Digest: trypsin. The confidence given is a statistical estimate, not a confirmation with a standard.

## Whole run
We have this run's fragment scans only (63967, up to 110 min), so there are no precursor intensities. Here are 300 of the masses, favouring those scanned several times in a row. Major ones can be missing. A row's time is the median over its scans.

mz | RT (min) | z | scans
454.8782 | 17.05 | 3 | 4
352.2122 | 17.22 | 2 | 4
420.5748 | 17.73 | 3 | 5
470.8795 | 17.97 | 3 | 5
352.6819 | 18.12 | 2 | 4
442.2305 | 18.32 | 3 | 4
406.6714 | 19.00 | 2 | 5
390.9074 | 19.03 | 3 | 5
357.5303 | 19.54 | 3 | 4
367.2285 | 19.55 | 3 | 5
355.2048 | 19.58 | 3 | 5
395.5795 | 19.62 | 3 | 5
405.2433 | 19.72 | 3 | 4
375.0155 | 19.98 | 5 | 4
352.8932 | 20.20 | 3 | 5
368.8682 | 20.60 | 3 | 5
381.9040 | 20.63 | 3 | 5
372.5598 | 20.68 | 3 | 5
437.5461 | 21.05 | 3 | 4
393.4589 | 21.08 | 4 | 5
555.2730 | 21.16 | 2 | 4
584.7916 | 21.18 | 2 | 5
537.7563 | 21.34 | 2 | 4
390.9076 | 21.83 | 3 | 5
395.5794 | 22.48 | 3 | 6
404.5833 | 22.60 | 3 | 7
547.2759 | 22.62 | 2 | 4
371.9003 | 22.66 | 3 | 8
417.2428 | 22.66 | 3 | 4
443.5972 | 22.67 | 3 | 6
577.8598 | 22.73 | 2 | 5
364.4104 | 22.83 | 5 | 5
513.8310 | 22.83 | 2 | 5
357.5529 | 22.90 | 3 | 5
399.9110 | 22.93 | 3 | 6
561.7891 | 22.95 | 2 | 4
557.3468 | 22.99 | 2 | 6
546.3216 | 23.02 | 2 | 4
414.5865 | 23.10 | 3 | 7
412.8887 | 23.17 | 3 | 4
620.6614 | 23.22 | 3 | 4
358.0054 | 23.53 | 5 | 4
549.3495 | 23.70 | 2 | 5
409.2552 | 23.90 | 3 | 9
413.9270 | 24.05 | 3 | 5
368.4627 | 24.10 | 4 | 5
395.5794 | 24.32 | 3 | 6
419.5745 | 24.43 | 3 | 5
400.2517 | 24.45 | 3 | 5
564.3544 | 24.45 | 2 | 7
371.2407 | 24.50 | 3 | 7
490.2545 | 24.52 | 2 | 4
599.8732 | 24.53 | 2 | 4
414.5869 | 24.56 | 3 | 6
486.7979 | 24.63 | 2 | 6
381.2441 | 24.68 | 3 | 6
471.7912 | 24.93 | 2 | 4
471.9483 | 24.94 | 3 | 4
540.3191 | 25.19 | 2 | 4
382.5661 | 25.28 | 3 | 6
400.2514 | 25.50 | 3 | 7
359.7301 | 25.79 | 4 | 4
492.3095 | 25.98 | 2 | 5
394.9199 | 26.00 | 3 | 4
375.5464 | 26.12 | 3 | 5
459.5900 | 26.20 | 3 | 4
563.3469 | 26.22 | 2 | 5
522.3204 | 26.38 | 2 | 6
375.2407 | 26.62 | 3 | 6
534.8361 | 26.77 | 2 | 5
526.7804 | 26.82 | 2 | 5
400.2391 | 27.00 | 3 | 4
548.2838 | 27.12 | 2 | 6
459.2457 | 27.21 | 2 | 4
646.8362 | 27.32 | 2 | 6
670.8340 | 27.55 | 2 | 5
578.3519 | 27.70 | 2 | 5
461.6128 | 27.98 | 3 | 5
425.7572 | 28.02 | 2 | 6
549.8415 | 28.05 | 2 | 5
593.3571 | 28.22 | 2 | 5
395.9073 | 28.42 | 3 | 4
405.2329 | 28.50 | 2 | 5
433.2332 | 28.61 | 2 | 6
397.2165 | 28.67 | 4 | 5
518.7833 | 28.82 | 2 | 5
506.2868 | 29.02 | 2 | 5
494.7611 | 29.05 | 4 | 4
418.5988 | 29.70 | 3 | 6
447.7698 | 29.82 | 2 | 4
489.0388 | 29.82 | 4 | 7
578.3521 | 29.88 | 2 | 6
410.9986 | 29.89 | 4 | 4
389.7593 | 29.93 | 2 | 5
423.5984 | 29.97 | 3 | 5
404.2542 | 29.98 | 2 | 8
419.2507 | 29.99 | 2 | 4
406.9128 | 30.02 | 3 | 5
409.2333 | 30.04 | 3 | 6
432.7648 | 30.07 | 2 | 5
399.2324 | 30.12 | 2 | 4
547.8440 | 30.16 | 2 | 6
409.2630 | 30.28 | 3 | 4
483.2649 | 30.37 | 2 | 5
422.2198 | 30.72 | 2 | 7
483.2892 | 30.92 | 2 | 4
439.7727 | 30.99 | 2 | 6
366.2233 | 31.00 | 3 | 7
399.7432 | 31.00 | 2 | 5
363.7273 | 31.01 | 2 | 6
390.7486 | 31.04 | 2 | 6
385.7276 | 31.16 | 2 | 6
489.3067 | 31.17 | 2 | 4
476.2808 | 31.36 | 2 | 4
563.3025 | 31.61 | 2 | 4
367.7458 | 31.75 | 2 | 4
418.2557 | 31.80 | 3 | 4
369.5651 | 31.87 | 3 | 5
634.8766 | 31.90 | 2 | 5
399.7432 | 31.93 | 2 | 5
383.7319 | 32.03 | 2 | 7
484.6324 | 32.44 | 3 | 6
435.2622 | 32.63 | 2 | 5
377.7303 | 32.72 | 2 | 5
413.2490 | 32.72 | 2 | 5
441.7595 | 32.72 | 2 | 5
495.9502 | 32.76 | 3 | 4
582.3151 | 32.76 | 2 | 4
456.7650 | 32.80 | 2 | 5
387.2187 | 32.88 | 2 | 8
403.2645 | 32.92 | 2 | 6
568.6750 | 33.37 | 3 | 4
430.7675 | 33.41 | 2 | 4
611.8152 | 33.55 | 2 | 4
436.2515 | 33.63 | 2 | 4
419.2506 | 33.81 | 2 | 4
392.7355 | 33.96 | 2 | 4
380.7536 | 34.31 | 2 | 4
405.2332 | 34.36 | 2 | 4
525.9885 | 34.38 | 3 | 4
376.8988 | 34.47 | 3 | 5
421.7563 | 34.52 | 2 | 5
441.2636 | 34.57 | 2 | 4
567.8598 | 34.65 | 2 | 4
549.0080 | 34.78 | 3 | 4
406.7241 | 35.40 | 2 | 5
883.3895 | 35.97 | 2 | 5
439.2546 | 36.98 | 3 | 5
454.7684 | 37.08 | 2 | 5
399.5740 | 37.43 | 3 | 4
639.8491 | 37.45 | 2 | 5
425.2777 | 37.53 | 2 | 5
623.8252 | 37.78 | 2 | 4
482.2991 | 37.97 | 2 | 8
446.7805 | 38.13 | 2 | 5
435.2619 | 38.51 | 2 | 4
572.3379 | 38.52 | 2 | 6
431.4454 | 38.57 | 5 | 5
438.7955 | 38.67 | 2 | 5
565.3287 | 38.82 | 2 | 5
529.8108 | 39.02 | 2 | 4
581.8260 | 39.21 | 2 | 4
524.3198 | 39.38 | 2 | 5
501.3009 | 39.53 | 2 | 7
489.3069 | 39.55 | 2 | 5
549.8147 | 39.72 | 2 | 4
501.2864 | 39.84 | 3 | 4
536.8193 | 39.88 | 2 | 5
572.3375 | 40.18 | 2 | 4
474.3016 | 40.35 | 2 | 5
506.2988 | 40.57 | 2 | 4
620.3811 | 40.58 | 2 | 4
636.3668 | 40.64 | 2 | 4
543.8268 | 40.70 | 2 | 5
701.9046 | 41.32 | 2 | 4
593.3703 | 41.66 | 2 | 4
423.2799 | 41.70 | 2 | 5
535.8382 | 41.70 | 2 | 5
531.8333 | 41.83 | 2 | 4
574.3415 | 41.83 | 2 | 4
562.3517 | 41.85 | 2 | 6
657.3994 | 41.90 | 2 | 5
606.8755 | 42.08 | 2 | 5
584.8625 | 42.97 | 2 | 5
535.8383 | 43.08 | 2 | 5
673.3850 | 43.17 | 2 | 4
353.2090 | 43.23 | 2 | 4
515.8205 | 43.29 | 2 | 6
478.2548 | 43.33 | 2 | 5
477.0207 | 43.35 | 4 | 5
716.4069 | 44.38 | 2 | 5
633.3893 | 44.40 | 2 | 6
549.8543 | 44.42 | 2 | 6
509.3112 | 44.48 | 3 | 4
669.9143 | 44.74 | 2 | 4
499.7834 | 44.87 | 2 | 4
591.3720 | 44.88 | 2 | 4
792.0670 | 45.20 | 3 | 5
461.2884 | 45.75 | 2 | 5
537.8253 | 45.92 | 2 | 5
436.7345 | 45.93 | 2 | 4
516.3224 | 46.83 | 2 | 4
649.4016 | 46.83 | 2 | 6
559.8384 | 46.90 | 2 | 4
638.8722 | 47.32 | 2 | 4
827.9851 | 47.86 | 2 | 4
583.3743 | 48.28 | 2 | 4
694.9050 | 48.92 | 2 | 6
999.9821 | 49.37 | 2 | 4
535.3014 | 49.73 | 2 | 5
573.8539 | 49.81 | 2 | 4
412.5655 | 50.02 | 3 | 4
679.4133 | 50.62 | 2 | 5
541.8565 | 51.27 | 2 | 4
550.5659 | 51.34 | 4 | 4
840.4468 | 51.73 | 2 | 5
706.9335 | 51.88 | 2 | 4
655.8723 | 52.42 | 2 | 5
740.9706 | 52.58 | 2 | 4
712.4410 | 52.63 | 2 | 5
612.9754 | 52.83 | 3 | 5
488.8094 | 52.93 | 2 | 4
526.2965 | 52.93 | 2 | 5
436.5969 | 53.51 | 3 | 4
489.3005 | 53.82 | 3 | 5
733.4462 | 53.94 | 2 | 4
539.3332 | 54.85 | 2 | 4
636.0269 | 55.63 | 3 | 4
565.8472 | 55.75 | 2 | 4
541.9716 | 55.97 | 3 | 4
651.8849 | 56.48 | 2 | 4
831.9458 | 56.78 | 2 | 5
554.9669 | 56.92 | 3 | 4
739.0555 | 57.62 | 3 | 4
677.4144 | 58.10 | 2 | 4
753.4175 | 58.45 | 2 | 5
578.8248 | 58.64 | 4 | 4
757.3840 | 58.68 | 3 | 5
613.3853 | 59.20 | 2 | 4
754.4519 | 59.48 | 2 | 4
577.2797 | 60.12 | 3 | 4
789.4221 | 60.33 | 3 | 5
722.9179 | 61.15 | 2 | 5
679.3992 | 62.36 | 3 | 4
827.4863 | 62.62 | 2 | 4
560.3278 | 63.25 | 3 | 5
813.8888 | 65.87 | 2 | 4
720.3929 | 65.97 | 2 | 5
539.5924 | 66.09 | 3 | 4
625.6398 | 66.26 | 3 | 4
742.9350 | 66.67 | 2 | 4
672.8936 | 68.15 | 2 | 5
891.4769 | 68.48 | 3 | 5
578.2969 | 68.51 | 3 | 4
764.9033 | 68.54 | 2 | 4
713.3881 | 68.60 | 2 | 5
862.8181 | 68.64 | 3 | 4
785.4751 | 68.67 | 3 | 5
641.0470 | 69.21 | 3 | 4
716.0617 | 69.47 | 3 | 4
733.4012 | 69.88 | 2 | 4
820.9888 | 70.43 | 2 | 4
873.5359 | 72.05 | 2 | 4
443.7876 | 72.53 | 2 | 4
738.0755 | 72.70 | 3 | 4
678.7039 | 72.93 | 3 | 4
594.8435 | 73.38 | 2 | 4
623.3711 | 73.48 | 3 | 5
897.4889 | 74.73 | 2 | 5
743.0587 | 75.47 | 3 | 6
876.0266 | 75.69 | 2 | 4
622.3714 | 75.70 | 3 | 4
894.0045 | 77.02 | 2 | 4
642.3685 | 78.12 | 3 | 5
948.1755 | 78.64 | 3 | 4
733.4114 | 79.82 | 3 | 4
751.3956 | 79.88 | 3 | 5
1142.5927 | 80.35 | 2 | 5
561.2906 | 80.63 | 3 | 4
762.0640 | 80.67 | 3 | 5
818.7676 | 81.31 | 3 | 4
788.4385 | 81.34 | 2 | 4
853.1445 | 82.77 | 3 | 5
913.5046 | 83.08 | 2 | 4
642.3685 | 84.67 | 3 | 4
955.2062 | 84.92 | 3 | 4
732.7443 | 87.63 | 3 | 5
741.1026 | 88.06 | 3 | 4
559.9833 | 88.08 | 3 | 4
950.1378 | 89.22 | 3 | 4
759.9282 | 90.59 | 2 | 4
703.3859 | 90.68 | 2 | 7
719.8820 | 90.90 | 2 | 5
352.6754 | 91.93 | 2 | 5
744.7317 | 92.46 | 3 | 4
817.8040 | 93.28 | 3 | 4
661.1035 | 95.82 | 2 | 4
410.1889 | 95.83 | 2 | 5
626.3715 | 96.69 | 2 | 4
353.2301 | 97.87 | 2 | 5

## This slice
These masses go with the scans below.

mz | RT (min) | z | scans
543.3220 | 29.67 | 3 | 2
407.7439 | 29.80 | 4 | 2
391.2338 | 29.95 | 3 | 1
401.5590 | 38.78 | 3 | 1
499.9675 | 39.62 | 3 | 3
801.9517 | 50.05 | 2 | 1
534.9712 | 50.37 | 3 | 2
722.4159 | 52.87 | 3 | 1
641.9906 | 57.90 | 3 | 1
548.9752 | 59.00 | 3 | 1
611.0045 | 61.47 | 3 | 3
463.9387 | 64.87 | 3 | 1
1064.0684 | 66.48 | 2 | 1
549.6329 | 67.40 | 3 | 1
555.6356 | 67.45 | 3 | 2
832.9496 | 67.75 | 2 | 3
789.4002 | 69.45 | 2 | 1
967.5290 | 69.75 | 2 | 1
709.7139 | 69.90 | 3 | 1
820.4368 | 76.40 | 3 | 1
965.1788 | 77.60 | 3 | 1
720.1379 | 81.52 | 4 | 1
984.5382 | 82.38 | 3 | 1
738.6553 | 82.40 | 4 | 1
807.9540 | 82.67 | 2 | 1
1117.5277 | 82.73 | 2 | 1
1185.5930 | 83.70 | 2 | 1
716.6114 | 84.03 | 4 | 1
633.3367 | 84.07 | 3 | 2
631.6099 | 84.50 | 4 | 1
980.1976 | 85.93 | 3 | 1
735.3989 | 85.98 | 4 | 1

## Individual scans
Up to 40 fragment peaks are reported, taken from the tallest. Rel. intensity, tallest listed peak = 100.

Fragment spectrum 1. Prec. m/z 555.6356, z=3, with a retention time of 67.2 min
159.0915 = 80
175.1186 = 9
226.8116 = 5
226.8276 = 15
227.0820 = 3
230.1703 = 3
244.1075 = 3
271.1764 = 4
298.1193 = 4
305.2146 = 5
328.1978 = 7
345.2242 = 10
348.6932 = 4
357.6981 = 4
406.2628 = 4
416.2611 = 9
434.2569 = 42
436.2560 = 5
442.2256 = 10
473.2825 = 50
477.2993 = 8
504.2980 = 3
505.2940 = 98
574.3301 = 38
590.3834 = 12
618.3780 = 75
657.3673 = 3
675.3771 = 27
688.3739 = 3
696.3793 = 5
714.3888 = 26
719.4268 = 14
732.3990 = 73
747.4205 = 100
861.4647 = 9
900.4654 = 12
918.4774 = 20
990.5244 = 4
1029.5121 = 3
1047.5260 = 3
Plausible peptides:
- (tmtpro)-EALEWGTTGAGLR: 99%
Assignments: 159.0915 is imm. W, 175.1186 is y1, 244.1075 is internal-WG, 271.1764 is y2-NH3, 305.2146 is whole tag, 328.1978 is y3-NH3, 345.2242 is y3, 357.6981 is y8-H2O^2, 406.2628 is a1, 416.2611 is y4, 434.2569 is b1, 473.2825 is y5, 477.2993 is a2, 505.2940 is b2, 574.3301 is y6, 590.3834 is a3, 618.3780 is b3, 657.3673 is y7-H2O, 675.3771 is y7, 714.3888 is y8-H2O, 719.4268 is a4, 732.3990 is y8, 747.4205 is b4, 900.4654 is y9-H2O, 918.4774 is y9, 990.5244 is b6, 1029.5121 is y10-H2O, 1047.5260 is y10

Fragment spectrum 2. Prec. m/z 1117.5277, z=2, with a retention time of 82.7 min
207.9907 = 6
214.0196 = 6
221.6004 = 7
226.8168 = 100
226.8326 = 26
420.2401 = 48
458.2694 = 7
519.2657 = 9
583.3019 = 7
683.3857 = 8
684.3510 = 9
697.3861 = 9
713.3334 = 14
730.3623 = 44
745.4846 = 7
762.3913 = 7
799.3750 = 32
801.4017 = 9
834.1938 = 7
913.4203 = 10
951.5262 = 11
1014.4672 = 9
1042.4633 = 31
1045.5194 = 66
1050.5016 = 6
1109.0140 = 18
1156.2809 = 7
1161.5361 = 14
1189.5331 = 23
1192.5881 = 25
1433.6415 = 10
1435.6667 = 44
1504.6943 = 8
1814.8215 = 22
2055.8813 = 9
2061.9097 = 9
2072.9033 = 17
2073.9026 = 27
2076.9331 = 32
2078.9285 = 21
Plausible peptides:
- (tmtpro)-DYTDNEFPFAPNWTGR: 99%
Assignments: 420.2401 is b1, 519.2657 is y4, 583.3019 is b2, 684.3510 is b3, 713.3334 is y6-NH3, 730.3623 is y6, 799.3750 is b4, 801.4017 is y7, 913.4203 is b5, 1014.4672 is a6, 1042.4633 is b6, 1045.5194 is y9, 1109.0140 is p-NH3^2, 1161.5361 is a7, 1189.5331 is b7, 1192.5881 is y10, 1433.6415 is b9, 1435.6667 is y12, 1504.6943 is b10, 1814.8215 is y15

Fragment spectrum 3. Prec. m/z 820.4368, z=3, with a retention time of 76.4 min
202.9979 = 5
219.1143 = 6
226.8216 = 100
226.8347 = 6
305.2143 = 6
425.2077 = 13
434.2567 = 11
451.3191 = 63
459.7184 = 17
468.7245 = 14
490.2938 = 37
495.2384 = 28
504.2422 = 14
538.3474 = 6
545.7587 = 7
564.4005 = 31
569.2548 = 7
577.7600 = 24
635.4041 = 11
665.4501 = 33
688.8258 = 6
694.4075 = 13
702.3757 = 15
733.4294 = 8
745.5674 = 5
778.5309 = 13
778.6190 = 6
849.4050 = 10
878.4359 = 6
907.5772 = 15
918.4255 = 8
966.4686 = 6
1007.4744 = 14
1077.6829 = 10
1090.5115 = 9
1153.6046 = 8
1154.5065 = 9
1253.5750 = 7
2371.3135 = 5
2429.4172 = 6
Plausible peptides:
- (tmtpro)-ANPDM(ox)SAM(ox)VEGIELTLK(tmtpro): 75%
Assignments: 305.2143 is whole tag, 451.3191 is y1, 490.2938 is b2, 564.4005 is y2, 665.4501 is y3, 702.3757 is b4, 778.5309 is y4, 849.4050 is b5, 907.5772 is y5, 918.4255 is b6-H2O, 1007.4744 is b7, 1077.6829 is y7, 1090.5115 is b8-CH4SO, 1154.5065 is b8, 1253.5750 is b9

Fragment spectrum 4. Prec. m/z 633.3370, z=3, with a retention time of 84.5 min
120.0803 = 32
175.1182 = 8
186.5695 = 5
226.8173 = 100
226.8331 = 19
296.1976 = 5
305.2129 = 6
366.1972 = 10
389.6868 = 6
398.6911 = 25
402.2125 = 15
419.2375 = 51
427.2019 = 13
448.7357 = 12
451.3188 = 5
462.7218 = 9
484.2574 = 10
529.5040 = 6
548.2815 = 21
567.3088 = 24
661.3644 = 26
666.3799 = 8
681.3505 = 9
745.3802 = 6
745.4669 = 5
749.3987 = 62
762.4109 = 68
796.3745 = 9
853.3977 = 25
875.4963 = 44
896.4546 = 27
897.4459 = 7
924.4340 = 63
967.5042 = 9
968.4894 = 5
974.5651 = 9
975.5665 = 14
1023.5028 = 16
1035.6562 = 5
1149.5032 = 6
Plausible peptides:
- (tmtpro)-N(deam)FNDGAVLTIEPFR: 95%
Assignments: 120.0803 is imm. F, 175.1182 is y1, 305.2129 is whole tag, 402.2125 is y3-NH3, 419.2375 is y3, 548.2815 is y4, 567.3088 is b2, 661.3644 is y5, 681.3505 is b3, 745.3802 is y6-NH3, 762.4109 is y6, 796.3745 is b4, 853.3977 is b5, 875.4963 is y7, 924.4340 is b6, 974.5651 is y8, 1023.5028 is b7

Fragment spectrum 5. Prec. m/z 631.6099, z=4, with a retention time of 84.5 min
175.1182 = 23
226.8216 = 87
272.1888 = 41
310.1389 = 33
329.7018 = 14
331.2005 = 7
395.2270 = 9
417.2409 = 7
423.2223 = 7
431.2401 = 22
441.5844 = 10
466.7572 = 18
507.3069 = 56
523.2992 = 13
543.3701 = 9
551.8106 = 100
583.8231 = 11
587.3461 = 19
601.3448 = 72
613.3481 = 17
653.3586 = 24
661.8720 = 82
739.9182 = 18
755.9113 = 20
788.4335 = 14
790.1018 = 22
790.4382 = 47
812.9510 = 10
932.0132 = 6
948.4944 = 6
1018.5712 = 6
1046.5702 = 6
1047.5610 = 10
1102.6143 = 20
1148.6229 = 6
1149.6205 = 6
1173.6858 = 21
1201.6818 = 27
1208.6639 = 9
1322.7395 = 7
Plausible peptides:
- (tmtpro)-RAEAEALGVPPDLIEDVLRR: 99%
Assignments: 175.1182 is y1, 272.1888 is y4^2, 310.1389 is internal-PPD, 329.7018 is y5^2, 331.2005 is b3^2, 423.2223 is internal-PPDL, 431.2401 is b5^2, 441.5844 is y11^3, 466.7572 is b6^2, 507.3069 is y8^2, 523.2992 is b7^2, 543.3701 is y4, 551.8106 is b8^2, 601.3448 is b9^2, 613.3481 is y10^2, 653.3586 is y11-NH3^2, 661.8720 is y11^2, 739.9182 is y13^2, 755.9113 is b12^2, 932.0132 is y17^2, 1102.6143 is b8, 1173.6858 is a9, 1201.6818 is b9, 1208.6639 is y10-NH3, 1322.7395 is y11

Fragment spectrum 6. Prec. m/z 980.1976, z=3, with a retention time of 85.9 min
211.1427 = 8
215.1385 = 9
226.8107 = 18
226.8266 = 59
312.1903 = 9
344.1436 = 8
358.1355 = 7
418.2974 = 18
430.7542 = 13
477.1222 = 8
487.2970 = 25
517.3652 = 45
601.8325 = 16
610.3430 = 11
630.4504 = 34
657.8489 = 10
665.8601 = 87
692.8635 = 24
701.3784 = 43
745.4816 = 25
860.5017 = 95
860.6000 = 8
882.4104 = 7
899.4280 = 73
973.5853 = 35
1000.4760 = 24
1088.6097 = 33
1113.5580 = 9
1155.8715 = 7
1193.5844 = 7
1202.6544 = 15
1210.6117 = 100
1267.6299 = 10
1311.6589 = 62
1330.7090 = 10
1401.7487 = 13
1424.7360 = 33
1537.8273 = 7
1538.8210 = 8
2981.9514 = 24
Plausible peptides:
- (tmtpro)-LVIDDIDNQALITPLTPEQNQQR: 99%
Assignments: 211.1427 is internal-PL, 215.1385 is internal-IT, 312.1903 is internal-ITP, 344.1436 is internal-IDD, 358.1355 is internal-DNQ, 418.2974 is b1, 517.3652 is b2, 630.4504 is b3, 745.4816 is b4, 860.5017 is b5, 882.4104 is y7-NH3, 899.4280 is y7, 973.5853 is b6, 1000.4760 is y8, 1088.6097 is b7, 1113.5580 is y9, 1193.5844 is y10-NH3, 1202.6544 is b8, 1210.6117 is y10, 1311.6589 is y11, 1330.7090 is b9, 1401.7487 is b10, 1424.7360 is y12, 1537.8273 is y13, 1538.8210 is y13 iso1

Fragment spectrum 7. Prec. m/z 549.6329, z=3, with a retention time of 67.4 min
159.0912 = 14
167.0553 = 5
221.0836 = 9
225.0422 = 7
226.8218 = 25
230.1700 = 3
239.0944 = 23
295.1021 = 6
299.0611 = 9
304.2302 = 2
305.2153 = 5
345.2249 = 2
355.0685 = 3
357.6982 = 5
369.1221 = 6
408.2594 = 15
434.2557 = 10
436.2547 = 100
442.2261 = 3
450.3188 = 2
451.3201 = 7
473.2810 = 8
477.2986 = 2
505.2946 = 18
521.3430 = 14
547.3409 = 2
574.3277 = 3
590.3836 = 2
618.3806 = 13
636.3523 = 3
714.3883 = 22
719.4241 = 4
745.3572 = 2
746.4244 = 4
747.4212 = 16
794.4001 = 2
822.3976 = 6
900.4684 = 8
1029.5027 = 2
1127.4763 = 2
Relative to scan 1, this peptide measures about 18.01 Da lighter. The peaks in common include that scan's b1, b2, b3, b4, y3, y5 and y6. Moved by the same mass: scan 1's y8 to 714.3883, y9 to 900.4684, y10 to 1029.5027.
Plausible peptides:
- (tmtpro)-EALEWGT(-h2o)TGAGLR: 80%
- (tmtpro)-EALEWGTT(-h2o)GAGLR: 5%
Too few site-determining ions to place the modification firmly.
Assignments (top candidate): 159.0912 is imm. W, 305.2153 is whole tag, 345.2249 is y3, 357.6982 is y8^2, 434.2557 is b1, 442.2261 is y9-NH3^2, 473.2810 is y5, 477.2986 is a2, 505.2946 is b2, 574.3277 is y6, 590.3836 is a3, 618.3806 is b3, 714.3883 is y8, 719.4241 is a4, 747.4212 is b4, 900.4684 is y9, 1029.5027 is y10

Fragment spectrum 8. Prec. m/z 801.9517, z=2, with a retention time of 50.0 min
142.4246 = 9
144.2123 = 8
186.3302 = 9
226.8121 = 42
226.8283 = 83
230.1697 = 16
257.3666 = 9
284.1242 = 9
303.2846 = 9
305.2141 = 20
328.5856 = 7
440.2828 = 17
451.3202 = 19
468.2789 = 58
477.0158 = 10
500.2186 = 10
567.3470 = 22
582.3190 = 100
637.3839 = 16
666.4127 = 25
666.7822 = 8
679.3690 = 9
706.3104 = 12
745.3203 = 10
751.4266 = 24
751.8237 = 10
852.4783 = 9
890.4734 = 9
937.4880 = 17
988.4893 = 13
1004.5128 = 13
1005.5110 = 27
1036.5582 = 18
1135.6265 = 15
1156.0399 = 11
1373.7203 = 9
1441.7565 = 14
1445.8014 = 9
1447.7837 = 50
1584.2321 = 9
Plausible peptides:
- (tmtpro)-YVVADNGEK(tmtpro): 99%
Assignments: 305.2141 is whole tag, 440.2828 is a1, 451.3202 is y1, 468.2789 is b1, 567.3470 is b2, 637.3839 is y3, 666.4127 is b3, 751.4266 is y4, 852.4783 is b5, 937.4880 is y6, 1036.5582 is y7, 1135.6265 is y8

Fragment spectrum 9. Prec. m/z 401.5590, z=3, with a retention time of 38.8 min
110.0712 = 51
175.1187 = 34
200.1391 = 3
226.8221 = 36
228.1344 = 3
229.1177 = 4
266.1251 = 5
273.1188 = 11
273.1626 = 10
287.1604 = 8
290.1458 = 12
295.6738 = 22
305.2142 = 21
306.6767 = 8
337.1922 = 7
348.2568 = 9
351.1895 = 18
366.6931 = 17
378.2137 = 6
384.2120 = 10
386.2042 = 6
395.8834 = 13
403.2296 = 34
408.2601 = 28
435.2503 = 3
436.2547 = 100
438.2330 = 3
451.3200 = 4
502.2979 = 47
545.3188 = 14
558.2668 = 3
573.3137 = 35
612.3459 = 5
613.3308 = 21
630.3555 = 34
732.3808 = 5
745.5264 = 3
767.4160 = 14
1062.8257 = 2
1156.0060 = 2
Plausible peptides:
- (tmtpro)-MHQVLDR: 99%
Assignments: 110.0712 is imm. H, 175.1187 is y1, 200.1391 is internal-QV-CO, 228.1344 is internal-QV, 229.1177 is internal-LD, 266.1251 is internal-HQ, 273.1188 is y2-NH3, 287.1604 is b2^2, 290.1458 is y2, 305.2142 is whole tag, 306.6767 is y5-H2O^2, 351.1895 is b3^2, 384.2120 is y6^2, 386.2042 is y3-NH3, 395.8834 is p-NH3^3, 403.2296 is y3, 408.2601 is a1, 436.2547 is b1, 502.2979 is y4, 545.3188 is a2, 573.3137 is b2, 612.3459 is y5-H2O, 613.3308 is y5-NH3, 630.3555 is y5, 767.4160 is y6

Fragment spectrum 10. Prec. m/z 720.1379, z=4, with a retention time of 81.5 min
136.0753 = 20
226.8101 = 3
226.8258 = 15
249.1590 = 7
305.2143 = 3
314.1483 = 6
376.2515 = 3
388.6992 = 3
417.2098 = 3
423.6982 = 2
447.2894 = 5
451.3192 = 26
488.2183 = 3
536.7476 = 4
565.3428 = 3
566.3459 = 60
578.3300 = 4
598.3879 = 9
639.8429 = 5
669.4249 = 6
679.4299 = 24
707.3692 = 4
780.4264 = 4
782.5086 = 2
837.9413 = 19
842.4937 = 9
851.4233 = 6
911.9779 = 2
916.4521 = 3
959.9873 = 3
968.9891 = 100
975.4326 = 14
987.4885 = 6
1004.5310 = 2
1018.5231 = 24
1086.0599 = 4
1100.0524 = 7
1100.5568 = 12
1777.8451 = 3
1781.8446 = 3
Plausible peptides:
- (tmtpro)-AAMESGVATRPIADFDVYIDK(tmtpro): 99%
Assignments: 136.0753 is imm. Y, 305.2143 is whole tag, 376.2515 is b1, 447.2894 is b2, 451.3192 is y1, 566.3459 is y2, 578.3300 is b3, 639.8429 is b10^2, 679.4299 is y3, 707.3692 is b4, 780.4264 is b13^2, 837.9413 is b14^2, 842.4937 is y4, 851.4233 is b6, 959.9873 is b16-H2O^2, 968.9891 is b16^2, 1018.5231 is b17^2, 1100.0524 is b18^2, 1100.5568 is b18^2 iso1

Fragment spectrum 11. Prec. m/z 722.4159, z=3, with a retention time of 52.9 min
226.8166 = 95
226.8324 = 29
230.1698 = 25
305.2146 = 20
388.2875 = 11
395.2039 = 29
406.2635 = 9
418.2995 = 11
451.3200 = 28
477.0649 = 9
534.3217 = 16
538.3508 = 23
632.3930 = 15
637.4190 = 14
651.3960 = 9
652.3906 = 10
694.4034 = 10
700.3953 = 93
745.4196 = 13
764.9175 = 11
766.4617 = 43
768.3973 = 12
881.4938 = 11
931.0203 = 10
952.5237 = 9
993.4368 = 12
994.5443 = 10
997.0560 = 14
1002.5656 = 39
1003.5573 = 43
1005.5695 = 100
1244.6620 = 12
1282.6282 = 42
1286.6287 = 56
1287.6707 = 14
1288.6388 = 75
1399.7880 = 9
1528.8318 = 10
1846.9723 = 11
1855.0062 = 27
Plausible peptides:
- (tmtpro)-LVDRPTVQAN(deam)EVSK(tmtpro): 99%
Assignments: 305.2146 is whole tag, 418.2995 is b1, 451.3200 is y1, 538.3508 is y2, 632.3930 is b3, 637.4190 is y3, 700.3953 is b10^2, 764.9175 is b11^2, 766.4617 is y4, 881.4938 is y5, 952.5237 is y6, 1399.7880 is b10, 1528.8318 is b11

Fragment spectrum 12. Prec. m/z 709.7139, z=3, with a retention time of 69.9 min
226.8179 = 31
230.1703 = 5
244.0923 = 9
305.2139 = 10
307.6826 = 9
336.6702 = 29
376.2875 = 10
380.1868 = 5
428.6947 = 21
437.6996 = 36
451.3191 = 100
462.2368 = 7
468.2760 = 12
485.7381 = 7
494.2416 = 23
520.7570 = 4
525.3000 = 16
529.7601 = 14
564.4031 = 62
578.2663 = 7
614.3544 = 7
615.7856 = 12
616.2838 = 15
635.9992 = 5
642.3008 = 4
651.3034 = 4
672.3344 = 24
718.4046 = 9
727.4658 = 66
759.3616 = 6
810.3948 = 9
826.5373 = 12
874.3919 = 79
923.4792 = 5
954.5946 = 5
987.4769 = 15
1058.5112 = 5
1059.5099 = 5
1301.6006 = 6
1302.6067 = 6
Plausible peptides:
- (tmtpro)-YGM(ox)SDLAN(deam)GAVYIK(tmtpro): 99%
Assignments: 244.0923 is internal-AN(deam)G, 305.2139 is whole tag, 451.3191 is y1, 468.2760 is b1, 525.3000 is b2, 564.4031 is y2, 672.3344 is b3, 727.4658 is y3, 759.3616 is b4, 810.3948 is b5-CH4SO, 826.5373 is y4, 874.3919 is b5, 923.4792 is b6-CH4SO, 954.5946 is y6, 987.4769 is b6, 1058.5112 is b7, 1059.5099 is b7 iso1, 1301.6006 is b10, 1302.6067 is b10 iso1

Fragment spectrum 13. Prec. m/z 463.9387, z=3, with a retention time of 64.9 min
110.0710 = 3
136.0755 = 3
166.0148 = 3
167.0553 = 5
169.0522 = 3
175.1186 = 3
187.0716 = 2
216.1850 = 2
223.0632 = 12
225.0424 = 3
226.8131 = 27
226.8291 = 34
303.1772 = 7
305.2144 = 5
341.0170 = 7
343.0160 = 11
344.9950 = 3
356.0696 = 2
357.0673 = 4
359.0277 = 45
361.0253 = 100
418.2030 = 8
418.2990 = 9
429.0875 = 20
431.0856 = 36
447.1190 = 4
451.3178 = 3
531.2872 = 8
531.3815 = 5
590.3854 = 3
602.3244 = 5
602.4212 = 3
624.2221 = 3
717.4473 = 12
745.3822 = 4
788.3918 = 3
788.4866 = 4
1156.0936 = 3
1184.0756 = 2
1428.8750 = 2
Plausible peptides:
- (tmtpro)-IIADAAIDAGR: 99%
Assignments: 175.1186 is y1, 303.1772 is y3, 305.2144 is whole tag, 418.2030 is y4, 418.2990 is b1, 531.2872 is y5, 531.3815 is b2, 602.3244 is y6, 602.4212 is b3, 717.4473 is b4, 788.3918 is y8, 788.4866 is b5

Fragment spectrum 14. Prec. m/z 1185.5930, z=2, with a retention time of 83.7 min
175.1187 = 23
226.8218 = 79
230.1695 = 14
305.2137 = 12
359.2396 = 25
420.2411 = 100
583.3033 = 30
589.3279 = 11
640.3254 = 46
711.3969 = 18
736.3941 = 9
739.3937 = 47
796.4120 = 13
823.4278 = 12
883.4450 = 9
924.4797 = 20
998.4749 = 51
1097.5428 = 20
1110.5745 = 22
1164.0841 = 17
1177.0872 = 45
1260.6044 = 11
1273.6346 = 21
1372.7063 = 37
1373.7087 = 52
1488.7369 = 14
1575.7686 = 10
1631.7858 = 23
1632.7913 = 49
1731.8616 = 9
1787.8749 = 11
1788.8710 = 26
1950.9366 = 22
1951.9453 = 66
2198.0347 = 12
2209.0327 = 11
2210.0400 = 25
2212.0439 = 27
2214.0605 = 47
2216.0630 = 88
Plausible peptides:
- (tmtpro)-DYGVGSDVYSVTSFTELAR: 99%
Assignments: 175.1187 is y1, 305.2137 is whole tag, 359.2396 is y3, 420.2411 is b1, 583.3033 is b2, 589.3279 is y5, 640.3254 is b3, 711.3969 is a4, 736.3941 is y6, 739.3937 is b4, 796.4120 is b5, 823.4278 is y7, 883.4450 is b6, 924.4797 is y8, 998.4749 is b7, 1097.5428 is b8, 1110.5745 is y10, 1177.0872 is p-NH3^2, 1260.6044 is b9, 1273.6346 is y11, 1372.7063 is y12, 1373.7087 is y12 iso1, 1631.7858 is y15, 1787.8749 is y17, 1950.9366 is y18

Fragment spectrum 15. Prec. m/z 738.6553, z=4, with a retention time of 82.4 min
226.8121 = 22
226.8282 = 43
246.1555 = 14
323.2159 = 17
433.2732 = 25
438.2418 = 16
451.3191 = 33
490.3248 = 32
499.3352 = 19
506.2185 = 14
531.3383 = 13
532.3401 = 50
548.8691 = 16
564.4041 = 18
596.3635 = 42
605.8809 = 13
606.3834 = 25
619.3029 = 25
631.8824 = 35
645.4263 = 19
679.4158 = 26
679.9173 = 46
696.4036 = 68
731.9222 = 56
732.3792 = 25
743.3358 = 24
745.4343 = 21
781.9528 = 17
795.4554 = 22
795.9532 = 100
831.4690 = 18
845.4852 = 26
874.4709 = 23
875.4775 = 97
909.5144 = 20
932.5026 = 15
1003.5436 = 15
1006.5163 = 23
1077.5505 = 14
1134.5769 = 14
Plausible peptides:
- (tmtpro)-LK(tmtpro)EPDAEAQVQMATVLISEDR: 99%
Assignments: 490.3248 is b3^2, 506.2185 is y4, 596.3635 is b5^2, 619.3029 is y5, 631.8824 is b6^2, 696.4036 is b7^2, 731.9222 is b8^2, 795.9532 is b9^2, 845.4852 is b10^2, 909.5144 is b11^2, 932.5026 is y8, 1003.5436 is y9, 1134.5769 is y10
Probable second peptide in the scan: (tmtpro)-QVIDDMATDATMFDVNK(tmtpro)K(tmtpro) (4+), giving 451.3191 is y1, 532.3401 is b2, 645.4263 is b3, 875.4775 is b5, 1006.5163 is b6, 1077.5505 is b7

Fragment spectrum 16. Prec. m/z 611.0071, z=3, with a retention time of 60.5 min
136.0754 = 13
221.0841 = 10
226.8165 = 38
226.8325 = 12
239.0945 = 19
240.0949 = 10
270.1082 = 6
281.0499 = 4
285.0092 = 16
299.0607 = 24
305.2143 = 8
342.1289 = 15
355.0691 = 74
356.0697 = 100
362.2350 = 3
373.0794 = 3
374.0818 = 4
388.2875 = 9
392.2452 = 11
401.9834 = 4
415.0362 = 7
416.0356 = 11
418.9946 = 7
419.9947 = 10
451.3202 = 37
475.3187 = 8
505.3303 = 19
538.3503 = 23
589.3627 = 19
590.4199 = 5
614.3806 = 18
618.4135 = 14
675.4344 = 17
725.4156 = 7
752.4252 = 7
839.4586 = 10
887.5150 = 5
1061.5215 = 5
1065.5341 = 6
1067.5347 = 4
Plausible peptides:
- (tmtpro)-GINYSPEDISK(tmtpro): 99%
Assignments: 136.0754 is imm. Y, 305.2143 is whole tag, 342.1289 is internal-PED, 362.2350 is b1, 451.3202 is y1, 475.3187 is b2, 538.3503 is y2, 589.3627 is b3, 752.4252 is b4, 839.4586 is b5

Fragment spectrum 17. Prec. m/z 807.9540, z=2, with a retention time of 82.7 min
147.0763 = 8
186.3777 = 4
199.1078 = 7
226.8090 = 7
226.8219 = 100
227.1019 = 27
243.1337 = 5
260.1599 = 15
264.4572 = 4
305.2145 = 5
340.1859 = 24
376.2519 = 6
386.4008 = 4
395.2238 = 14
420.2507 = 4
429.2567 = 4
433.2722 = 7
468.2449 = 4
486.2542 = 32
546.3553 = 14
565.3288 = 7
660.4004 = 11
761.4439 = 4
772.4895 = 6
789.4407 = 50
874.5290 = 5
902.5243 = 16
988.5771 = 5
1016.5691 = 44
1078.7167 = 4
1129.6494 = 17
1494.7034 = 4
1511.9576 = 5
Plausible peptides:
- (tmtpro)-AGLNEINLPELQ: 99%
Assignments: 147.0763 is y1, 199.1078 is internal-PE-CO, 227.1019 is internal-PE, 243.1337 is y2-NH3, 260.1599 is y2, 305.2145 is whole tag, 340.1859 is internal-LPE, 376.2519 is b1, 433.2722 is b2, 468.2449 is y4-H2O, 486.2542 is y4, 546.3553 is b3, 660.4004 is b4, 761.4439 is a5, 789.4407 is b5, 874.5290 is a6, 902.5243 is b6, 988.5771 is a7, 1016.5691 is b7, 1129.6494 is b8

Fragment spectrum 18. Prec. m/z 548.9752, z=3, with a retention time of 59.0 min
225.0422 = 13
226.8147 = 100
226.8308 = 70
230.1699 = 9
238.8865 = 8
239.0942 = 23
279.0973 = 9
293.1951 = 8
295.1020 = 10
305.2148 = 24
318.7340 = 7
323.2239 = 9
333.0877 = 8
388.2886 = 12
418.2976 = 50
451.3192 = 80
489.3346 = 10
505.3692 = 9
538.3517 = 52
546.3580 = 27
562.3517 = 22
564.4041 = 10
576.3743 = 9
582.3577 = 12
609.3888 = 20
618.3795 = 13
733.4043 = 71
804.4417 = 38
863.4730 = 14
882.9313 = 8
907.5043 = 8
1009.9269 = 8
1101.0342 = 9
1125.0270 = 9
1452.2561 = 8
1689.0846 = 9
Plausible peptides:
- (tmtpro)-LAEDAMTASK(tmtpro): 99%
Assignments: 305.2148 is whole tag, 418.2976 is b1, 451.3192 is y1, 489.3346 is b2, 538.3517 is y2, 609.3888 is y3, 618.3795 is b3, 733.4043 is b4, 804.4417 is b5

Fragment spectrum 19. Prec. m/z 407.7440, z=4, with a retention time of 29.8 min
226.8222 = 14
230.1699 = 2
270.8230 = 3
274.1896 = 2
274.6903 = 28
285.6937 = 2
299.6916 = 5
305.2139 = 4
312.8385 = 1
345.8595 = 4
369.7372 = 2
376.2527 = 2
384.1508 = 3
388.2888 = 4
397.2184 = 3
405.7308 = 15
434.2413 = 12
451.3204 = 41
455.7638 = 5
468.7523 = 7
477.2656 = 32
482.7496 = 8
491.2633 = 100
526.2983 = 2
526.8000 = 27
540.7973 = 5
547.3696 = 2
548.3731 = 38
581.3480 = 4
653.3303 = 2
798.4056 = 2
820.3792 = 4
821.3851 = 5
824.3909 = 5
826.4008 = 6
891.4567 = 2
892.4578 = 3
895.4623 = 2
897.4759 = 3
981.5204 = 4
Plausible peptides:
- (tmtpro)-RHPDGNVPK(tmtpro): 99%
Assignments: 270.8230 is b4^3, 274.6903 is y2^2, 299.6916 is b2^2, 305.2139 is whole tag, 384.1508 is internal-PDGN, 397.2184 is b4-NH3^2, 405.7308 is b4^2, 434.2413 is b5^2, 451.3204 is y1, 482.7496 is b6-NH3^2, 491.2633 is b6^2, 540.7973 is b7^2, 548.3731 is y2, 581.3480 is b2-NH3, 981.5204 is b6

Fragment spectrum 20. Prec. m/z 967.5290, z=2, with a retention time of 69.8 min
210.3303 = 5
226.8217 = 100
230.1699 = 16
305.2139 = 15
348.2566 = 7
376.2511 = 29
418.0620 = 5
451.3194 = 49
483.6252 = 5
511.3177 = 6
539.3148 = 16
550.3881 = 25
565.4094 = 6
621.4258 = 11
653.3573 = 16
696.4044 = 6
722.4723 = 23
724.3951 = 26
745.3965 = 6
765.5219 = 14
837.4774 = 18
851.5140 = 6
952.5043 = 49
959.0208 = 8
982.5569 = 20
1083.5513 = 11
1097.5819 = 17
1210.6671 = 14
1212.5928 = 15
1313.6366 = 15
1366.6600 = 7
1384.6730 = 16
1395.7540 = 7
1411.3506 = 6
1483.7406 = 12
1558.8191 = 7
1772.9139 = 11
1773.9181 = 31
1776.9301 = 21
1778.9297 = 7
Plausible peptides:
- (tmtpro)-AYNALDMETAVK(tmtpro): 99%
Assignments: 305.2139 is whole tag, 348.2566 is a1, 376.2511 is b1, 451.3194 is y1, 511.3177 is a2, 539.3148 is b2, 550.3881 is y2, 621.4258 is y3, 653.3573 is b3, 696.4044 is a4, 722.4723 is y4, 724.3951 is b4, 837.4774 is b5, 851.5140 is y5, 952.5043 is b6, 959.0208 is p-NH3^2, 982.5569 is y6, 1083.5513 is b7, 1097.5819 is y7, 1210.6671 is y8, 1212.5928 is b8, 1313.6366 is b9, 1366.6600 is b10-H2O, 1384.6730 is b10, 1395.7540 is y10, 1483.7406 is b11, 1558.8191 is y11

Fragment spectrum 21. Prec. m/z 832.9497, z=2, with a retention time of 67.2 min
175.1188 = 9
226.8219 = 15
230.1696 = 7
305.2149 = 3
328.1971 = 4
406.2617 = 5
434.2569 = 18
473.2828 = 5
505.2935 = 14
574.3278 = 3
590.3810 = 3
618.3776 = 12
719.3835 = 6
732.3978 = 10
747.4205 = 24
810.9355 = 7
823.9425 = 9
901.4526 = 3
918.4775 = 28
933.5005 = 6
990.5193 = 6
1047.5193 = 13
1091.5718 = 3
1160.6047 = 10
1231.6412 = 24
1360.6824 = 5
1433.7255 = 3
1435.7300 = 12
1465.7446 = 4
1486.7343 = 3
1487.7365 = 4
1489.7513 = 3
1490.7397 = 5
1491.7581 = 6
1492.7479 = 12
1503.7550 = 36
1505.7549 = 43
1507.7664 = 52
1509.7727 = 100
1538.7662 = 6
Same neutral mass as scan 1, at another charge and at about the same time. Recurring here: scan 1's b4, b6, y1, y5, y6, y8, y9 and y10.
Plausible peptides:
- (tmtpro)-EALEWGTTGAGLR: 99%
Assignments: 175.1188 is y1, 305.2149 is whole tag, 328.1971 is y3-NH3, 406.2617 is a1, 434.2569 is b1, 473.2828 is y5, 505.2935 is b2, 574.3278 is y6, 590.3810 is a3, 618.3776 is b3, 732.3978 is y8, 747.4205 is b4, 823.9425 is p-H2O^2, 901.4526 is y9-NH3, 918.4775 is y9, 933.5005 is b5, 990.5193 is b6, 1047.5193 is y10, 1091.5718 is b7, 1160.6047 is y11, 1231.6412 is y12

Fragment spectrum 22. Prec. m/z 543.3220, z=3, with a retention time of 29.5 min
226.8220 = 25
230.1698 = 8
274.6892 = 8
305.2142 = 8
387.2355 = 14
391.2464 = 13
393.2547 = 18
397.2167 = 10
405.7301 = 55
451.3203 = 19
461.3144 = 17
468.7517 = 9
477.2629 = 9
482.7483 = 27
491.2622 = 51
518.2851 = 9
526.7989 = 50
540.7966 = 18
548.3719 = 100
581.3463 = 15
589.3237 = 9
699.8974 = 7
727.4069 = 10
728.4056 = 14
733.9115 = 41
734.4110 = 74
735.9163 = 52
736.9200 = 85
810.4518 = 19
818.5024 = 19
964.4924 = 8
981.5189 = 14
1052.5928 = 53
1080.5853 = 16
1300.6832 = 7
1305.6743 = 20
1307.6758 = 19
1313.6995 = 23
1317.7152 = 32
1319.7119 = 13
Same neutral mass as scan 19, in a different charge state and at about the same time. The peaks in common include that scan's b4^2, b6, b6^2, b7^2, y1, y2 and y2^2.
Plausible peptides:
- (tmtpro)-RHPDGNVPK(tmtpro): 99%
Assignments: 274.6892 is y2^2, 305.2142 is whole tag, 397.2167 is b4-NH3^2, 405.7301 is b4^2, 451.3203 is y1, 461.3144 is b1, 482.7483 is b6-NH3^2, 491.2622 is b6^2, 540.7966 is b7^2, 548.3719 is y2, 581.3463 is b2-NH3, 589.3237 is b8^2, 810.4518 is b4, 818.5024 is y5, 964.4924 is b6-NH3, 981.5189 is b6, 1052.5928 is a7, 1080.5853 is b7

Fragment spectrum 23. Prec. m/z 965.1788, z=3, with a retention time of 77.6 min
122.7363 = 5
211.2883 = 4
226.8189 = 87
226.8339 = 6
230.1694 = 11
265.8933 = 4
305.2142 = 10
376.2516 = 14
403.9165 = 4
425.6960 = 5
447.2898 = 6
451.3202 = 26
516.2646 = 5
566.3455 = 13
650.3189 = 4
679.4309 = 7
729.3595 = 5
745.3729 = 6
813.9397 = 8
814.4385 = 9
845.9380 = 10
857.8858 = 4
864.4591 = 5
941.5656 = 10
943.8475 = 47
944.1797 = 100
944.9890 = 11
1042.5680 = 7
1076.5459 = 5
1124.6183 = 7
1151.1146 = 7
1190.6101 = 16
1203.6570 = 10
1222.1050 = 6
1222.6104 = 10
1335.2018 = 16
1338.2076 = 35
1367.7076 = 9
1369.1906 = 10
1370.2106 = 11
Relative to scan 10, the neutral mass is about 15.99 Da heavier. Recurring here: scan 10's b1, b2, y1, y2 and y3. Moved by the same mass, divided by the ion's charge: scan 10's b14^2 to 845.9380.
Plausible peptides:
- (tmtpro)-AAM(ox)ESGVATRPIADFDVYIDK(tmtpro): 90%
Assignments: 305.2142 is whole tag, 376.2516 is b1, 447.2898 is b2, 451.3202 is y1, 566.3455 is y2, 679.4309 is y3, 845.9380 is b14^2, 941.5656 is y5, 943.8475 is p-CH4SO^3, 944.1797 is p-CH4SO^3 iso1, 1042.5680 is y16^2, 1203.6570 is y7, 1222.1050 is b20^2, 1222.6104 is b20^2 iso1

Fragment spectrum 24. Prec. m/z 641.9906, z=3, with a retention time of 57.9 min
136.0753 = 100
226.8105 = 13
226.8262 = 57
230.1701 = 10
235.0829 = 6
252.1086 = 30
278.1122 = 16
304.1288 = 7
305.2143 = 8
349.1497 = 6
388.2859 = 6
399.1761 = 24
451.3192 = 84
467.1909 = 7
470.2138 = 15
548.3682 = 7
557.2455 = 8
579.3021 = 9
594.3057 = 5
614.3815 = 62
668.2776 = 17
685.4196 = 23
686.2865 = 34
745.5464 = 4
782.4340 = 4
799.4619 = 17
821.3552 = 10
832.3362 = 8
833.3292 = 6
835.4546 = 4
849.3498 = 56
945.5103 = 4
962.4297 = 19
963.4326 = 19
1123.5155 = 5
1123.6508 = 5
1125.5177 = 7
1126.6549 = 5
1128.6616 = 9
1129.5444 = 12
Plausible peptides:
- NHFASEYIYNAYK(tmtpro): 99%
Assignments: 136.0753 is imm. Y, 235.0829 is b2-NH3, 252.1086 is b2, 278.1122 is internal-YN, 305.2143 is whole tag, 349.1497 is internal-YNA, 399.1761 is b3, 451.3192 is y1, 470.2138 is b4, 557.2455 is b5, 614.3815 is y2, 668.2776 is b6-H2O, 685.4196 is y3, 686.2865 is b6, 782.4340 is y4-NH3, 799.4619 is y4, 821.3552 is a7, 849.3498 is b7, 962.4297 is b8, 963.4326 is b8 iso1

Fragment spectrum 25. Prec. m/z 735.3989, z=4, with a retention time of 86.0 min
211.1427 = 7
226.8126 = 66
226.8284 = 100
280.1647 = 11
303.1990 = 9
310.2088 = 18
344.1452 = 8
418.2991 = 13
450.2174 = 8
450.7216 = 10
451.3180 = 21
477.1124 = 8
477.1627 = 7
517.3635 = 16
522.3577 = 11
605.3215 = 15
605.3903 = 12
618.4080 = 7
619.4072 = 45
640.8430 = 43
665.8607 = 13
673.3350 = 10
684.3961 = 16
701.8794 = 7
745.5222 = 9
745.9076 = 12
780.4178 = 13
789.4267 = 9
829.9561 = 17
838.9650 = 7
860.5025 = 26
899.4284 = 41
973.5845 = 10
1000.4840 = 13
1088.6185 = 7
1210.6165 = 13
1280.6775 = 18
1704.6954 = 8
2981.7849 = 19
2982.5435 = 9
Same neutral mass as scan 6, at another charge and at about the same time. Shared peaks include scan 6's b1, b2, b5, b6, b7, y7, y8 and y10.
Plausible peptides:
- (tmtpro)-LVIDDIDNQALITPLTPEQNQQR: 90%
Assignments: 344.1452 is internal-IDD, 418.2991 is b1, 450.2174 is y7^2, 517.3635 is b2, 673.3350 is y5, 860.5025 is b5, 899.4284 is y7, 973.5845 is b6, 1000.4840 is y8, 1088.6185 is b7, 1210.6165 is y10

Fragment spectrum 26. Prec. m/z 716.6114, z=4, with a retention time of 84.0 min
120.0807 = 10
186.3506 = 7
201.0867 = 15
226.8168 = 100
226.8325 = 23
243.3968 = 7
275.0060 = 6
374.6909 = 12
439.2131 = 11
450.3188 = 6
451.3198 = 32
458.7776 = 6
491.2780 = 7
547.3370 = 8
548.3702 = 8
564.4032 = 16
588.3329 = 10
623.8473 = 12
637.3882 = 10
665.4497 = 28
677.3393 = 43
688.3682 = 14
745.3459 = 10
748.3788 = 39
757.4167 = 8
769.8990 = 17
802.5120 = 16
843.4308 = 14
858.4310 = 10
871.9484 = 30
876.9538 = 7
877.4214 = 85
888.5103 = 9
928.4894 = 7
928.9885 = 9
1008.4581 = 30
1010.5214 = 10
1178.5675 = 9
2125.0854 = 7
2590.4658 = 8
Plausible peptides:
- (tmtpro)-GEGEAEMLGFYEAMQNHTIK(tmtpro): 99%
Assignments: 120.0807 is imm. F, 201.0867 is internal-EA, 451.3198 is y1, 458.7776 is y5^2, 491.2780 is b2, 564.4032 is y2, 588.3329 is y7^2, 623.8473 is y8^2, 665.4497 is y3, 677.3393 is b4, 688.3682 is y9^2, 748.3788 is b5, 769.8990 is y10^2, 802.5120 is y4, 843.4308 is y11^2, 871.9484 is y12^2, 877.4214 is b6, 928.4894 is y13^2, 928.9885 is y13^2 iso1, 1008.4581 is b7, 1178.5675 is b9

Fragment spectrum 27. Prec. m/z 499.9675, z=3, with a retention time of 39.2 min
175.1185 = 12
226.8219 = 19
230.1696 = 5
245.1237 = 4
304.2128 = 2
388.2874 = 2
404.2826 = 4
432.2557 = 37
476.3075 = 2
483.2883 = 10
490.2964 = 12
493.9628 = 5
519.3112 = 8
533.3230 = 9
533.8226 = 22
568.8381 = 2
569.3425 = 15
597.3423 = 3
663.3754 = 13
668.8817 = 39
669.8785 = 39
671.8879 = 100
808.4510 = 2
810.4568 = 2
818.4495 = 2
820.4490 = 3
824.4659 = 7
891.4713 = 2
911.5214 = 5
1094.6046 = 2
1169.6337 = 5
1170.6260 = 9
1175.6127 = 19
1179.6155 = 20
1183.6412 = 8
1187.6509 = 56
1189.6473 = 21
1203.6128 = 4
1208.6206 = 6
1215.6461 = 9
Plausible peptides:
- (tmtpro)-VDK(tmtpro)DAVSR: 99%
Assignments: 175.1185 is y1, 245.1237 is y2-NH3, 404.2826 is b1, 432.2557 is y4, 476.3075 is b3^2, 490.2964 is y6^2, 493.9628 is p-H2O^3, 519.3112 is b2, 533.8226 is b4^2, 569.3425 is b5^2, 1094.6046 is y7

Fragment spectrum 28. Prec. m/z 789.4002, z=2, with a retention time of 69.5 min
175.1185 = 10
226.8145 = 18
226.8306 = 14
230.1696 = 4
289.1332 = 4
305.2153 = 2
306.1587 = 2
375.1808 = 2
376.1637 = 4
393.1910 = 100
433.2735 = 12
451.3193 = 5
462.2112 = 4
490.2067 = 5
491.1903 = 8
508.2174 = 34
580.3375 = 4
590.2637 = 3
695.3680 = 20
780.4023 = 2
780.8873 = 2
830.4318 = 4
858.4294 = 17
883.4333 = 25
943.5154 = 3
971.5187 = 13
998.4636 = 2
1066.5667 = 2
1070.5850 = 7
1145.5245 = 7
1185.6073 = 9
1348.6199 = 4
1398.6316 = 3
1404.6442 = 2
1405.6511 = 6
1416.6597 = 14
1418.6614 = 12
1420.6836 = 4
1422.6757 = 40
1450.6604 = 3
Plausible peptides:
- (tmtpro)-QFDYLVN(deam)SMR: 99%
Assignments: 175.1185 is y1, 289.1332 is y2-NH3, 305.2153 is whole tag, 306.1587 is y2, 375.1808 is y3-H2O, 376.1637 is y3-NH3, 393.1910 is y3, 433.2735 is b1, 490.2067 is y4-H2O, 491.1903 is y4-NH3, 508.2174 is y4, 580.3375 is b2, 590.2637 is y5-NH3, 695.3680 is b3, 780.4023 is p-H2O^2, 780.8873 is p-NH3^2, 830.4318 is a4, 858.4294 is b4, 883.4333 is y7, 943.5154 is a5, 971.5187 is b5, 998.4636 is y8, 1070.5850 is b6, 1145.5245 is y9, 1185.6073 is b7

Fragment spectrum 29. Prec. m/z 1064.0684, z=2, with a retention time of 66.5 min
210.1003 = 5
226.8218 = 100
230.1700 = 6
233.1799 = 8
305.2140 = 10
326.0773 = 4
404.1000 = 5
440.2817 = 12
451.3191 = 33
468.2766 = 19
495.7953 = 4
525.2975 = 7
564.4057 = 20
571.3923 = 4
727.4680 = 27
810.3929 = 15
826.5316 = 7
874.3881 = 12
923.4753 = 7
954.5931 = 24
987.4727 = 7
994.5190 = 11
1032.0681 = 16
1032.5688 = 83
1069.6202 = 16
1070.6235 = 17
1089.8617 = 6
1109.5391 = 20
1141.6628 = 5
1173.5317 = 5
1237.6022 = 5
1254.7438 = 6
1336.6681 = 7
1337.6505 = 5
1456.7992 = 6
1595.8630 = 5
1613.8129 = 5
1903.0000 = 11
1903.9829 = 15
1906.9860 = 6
The same neutral mass as scan 12, in a different charge state, but 3 min earlier. The peaks in common include that scan's b2, b5, b6, y1, y2, y3, y4 and y6.
Plausible peptides:
- (tmtpro)-YGM(ox)SDLAN(deam)GAVYIK(tmtpro): 90%
Assignments: 305.2140 is whole tag, 440.2817 is a1, 451.3191 is y1, 468.2766 is b1, 525.2975 is b2, 564.4057 is y2, 727.4680 is y3, 810.3929 is b5-CH4SO, 826.5316 is y4, 874.3881 is b5, 923.4753 is b6-CH4SO, 954.5931 is y6, 987.4727 is b6, 994.5190 is b7-CH4SO, 1032.0681 is p-CH4SO^2, 1069.6202 is y7, 1070.6235 is y7 iso1, 1109.5391 is b8-CH4SO, 1173.5317 is b8, 1237.6022 is b10-CH4SO, 1336.6681 is b11-CH4SO, 1595.8630 is y13-CH4SO

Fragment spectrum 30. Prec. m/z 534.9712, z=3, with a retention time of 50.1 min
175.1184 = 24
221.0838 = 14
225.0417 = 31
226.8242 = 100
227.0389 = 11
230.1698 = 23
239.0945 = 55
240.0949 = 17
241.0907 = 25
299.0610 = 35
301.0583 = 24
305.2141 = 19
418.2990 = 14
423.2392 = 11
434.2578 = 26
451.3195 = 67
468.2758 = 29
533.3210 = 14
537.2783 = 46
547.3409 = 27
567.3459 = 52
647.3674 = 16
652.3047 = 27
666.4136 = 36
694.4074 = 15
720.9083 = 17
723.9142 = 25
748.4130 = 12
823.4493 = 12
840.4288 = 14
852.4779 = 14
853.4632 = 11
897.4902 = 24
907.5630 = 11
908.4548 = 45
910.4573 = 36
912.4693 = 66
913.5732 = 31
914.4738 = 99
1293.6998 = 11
The same neutral mass as scan 8, in a different charge state and at about the same time. Shared peaks include that scan's b1, b2, b3, b5 and y1.
Plausible peptides:
- (tmtpro)-YVVADNGEK(tmtpro): 98%
Assignments: 305.2141 is whole tag, 451.3195 is y1, 468.2758 is b1, 567.3459 is b2, 666.4136 is b3, 852.4779 is b5

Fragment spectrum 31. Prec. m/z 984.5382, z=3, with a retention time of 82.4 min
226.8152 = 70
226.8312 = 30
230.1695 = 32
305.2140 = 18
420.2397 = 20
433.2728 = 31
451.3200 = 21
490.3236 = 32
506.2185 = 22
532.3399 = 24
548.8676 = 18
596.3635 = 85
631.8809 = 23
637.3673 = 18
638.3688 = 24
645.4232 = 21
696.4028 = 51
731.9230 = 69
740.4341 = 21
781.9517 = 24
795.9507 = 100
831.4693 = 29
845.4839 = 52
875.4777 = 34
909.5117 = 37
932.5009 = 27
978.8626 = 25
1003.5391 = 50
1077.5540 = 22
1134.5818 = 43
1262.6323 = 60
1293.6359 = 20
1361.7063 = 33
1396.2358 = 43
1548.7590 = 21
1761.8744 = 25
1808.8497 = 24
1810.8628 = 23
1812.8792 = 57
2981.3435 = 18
Same neutral mass as scan 15, in a different charge state and at about the same time. Shared peaks include scan 15's b8^2, b9^2, b10^2, b11^2, y4, y8, y9 and y10.
Plausible peptides:
- (tmtpro)-LK(tmtpro)EPDAEAQVQMATVLISEDR: 99%
Assignments: 305.2140 is whole tag, 490.3236 is b3^2, 506.2185 is y4, 596.3635 is b5^2, 631.8809 is b6^2, 696.4028 is b7^2, 731.9230 is b8^2, 795.9507 is b9^2, 845.4839 is b10^2, 909.5117 is b11^2, 932.5009 is y8, 978.8626 is p-NH3^3, 1003.5391 is y9, 1134.5818 is y10, 1262.6323 is y11, 1361.7063 is y12
Probable second peptide in the scan: (tmtpro)-QVIDDMATDATMFDVNK(tmtpro)K(tmtpro) (3+), giving 451.3200 is y1, 532.3399 is b2, 645.4232 is b3, 875.4777 is b5, 1077.5540 is b7, 1293.6359 is b9

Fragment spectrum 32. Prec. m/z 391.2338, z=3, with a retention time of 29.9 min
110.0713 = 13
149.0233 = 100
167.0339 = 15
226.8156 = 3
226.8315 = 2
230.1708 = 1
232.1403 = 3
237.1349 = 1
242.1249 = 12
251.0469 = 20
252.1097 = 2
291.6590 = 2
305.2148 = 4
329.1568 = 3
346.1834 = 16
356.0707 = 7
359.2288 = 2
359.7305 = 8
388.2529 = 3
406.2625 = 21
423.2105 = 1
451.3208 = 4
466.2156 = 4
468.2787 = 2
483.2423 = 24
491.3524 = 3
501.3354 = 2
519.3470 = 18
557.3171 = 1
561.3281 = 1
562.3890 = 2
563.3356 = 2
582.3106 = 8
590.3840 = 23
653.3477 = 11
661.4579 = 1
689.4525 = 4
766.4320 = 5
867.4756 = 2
Plausible peptides:
- (tmtpro)-TIAVHNGR: 99%
Assignments: 110.0713 is imm. H, 232.1403 is y2, 237.1349 is internal-VH, 242.1249 is y4^2, 252.1097 is internal-HN, 291.6590 is y5^2, 305.2148 is whole tag, 329.1568 is y3-NH3, 346.1834 is y3, 406.2625 is b1, 466.2156 is y4-NH3, 483.2423 is y4, 491.3524 is a2, 501.3354 is b2-H2O, 519.3470 is b2, 562.3890 is a3, 582.3106 is y5, 590.3840 is b3, 653.3477 is y6, 661.4579 is a4, 689.4525 is b4, 766.4320 is y7

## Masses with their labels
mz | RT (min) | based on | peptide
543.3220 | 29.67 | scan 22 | (tmtpro)-RHPDGNVPK(tmtpro)
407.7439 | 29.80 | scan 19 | (tmtpro)-RHPDGNVPK(tmtpro)
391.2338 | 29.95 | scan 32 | (tmtpro)-TIAVHNGR
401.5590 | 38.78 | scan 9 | (tmtpro)-MHQVLDR
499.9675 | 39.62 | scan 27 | (tmtpro)-VDK(tmtpro)DAVSR
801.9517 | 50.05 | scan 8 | (tmtpro)-YVVADNGEK(tmtpro)
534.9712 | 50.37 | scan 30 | (tmtpro)-YVVADNGEK(tmtpro)
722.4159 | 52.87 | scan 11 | (tmtpro)-LVDRPTVQAN(deam)EVSK(tmtpro)
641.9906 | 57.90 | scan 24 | NHFASEYIYNAYK(tmtpro)
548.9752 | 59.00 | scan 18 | (tmtpro)-LAEDAMTASK(tmtpro)
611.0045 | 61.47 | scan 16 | (tmtpro)-GINYSPEDISK(tmtpro)
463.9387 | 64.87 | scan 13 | (tmtpro)-IIADAAIDAGR
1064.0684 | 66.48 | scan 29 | (tmtpro)-YGM(ox)SDLAN(deam)GAVYIK(tmtpro)
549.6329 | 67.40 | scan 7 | (tmtpro)-EALEWGT(-h2o)TGAGLR (site uncertain)
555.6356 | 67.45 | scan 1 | (tmtpro)-EALEWGTTGAGLR
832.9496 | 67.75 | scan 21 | (tmtpro)-EALEWGTTGAGLR
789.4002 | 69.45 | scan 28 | (tmtpro)-QFDYLVN(deam)SMR
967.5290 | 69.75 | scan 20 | (tmtpro)-AYNALDMETAVK(tmtpro)
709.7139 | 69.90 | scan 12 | (tmtpro)-YGM(ox)SDLAN(deam)GAVYIK(tmtpro)
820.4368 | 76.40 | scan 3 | (tmtpro)-ANPDM(ox)SAM(ox)VEGIELTLK(tmtpro) (uncertain)
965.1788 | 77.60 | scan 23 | (tmtpro)-AAM(ox)ESGVATRPIADFDVYIDK(tmtpro)
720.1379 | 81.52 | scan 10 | (tmtpro)-AAMESGVATRPIADFDVYIDK(tmtpro)
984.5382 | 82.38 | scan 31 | (tmtpro)-LK(tmtpro)EPDAEAQVQMATVLISEDR
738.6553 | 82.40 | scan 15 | (tmtpro)-LK(tmtpro)EPDAEAQVQMATVLISEDR
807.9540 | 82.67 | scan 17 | (tmtpro)-AGLNEINLPELQ
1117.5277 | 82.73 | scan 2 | (tmtpro)-DYTDNEFPFAPNWTGR
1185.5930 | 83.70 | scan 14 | (tmtpro)-DYGVGSDVYSVTSFTELAR
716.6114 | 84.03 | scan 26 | (tmtpro)-GEGEAEMLGFYEAMQNHTIK(tmtpro)
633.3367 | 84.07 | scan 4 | (tmtpro)-N(deam)FNDGAVLTIEPFR
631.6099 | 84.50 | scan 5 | (tmtpro)-RAEAEALGVPPDLIEDVLRR
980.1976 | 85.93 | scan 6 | (tmtpro)-LVIDDIDNQALITPLTPEQNQQR
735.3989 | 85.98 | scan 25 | (tmtpro)-LVIDDIDNQALITPLTPEQNQQR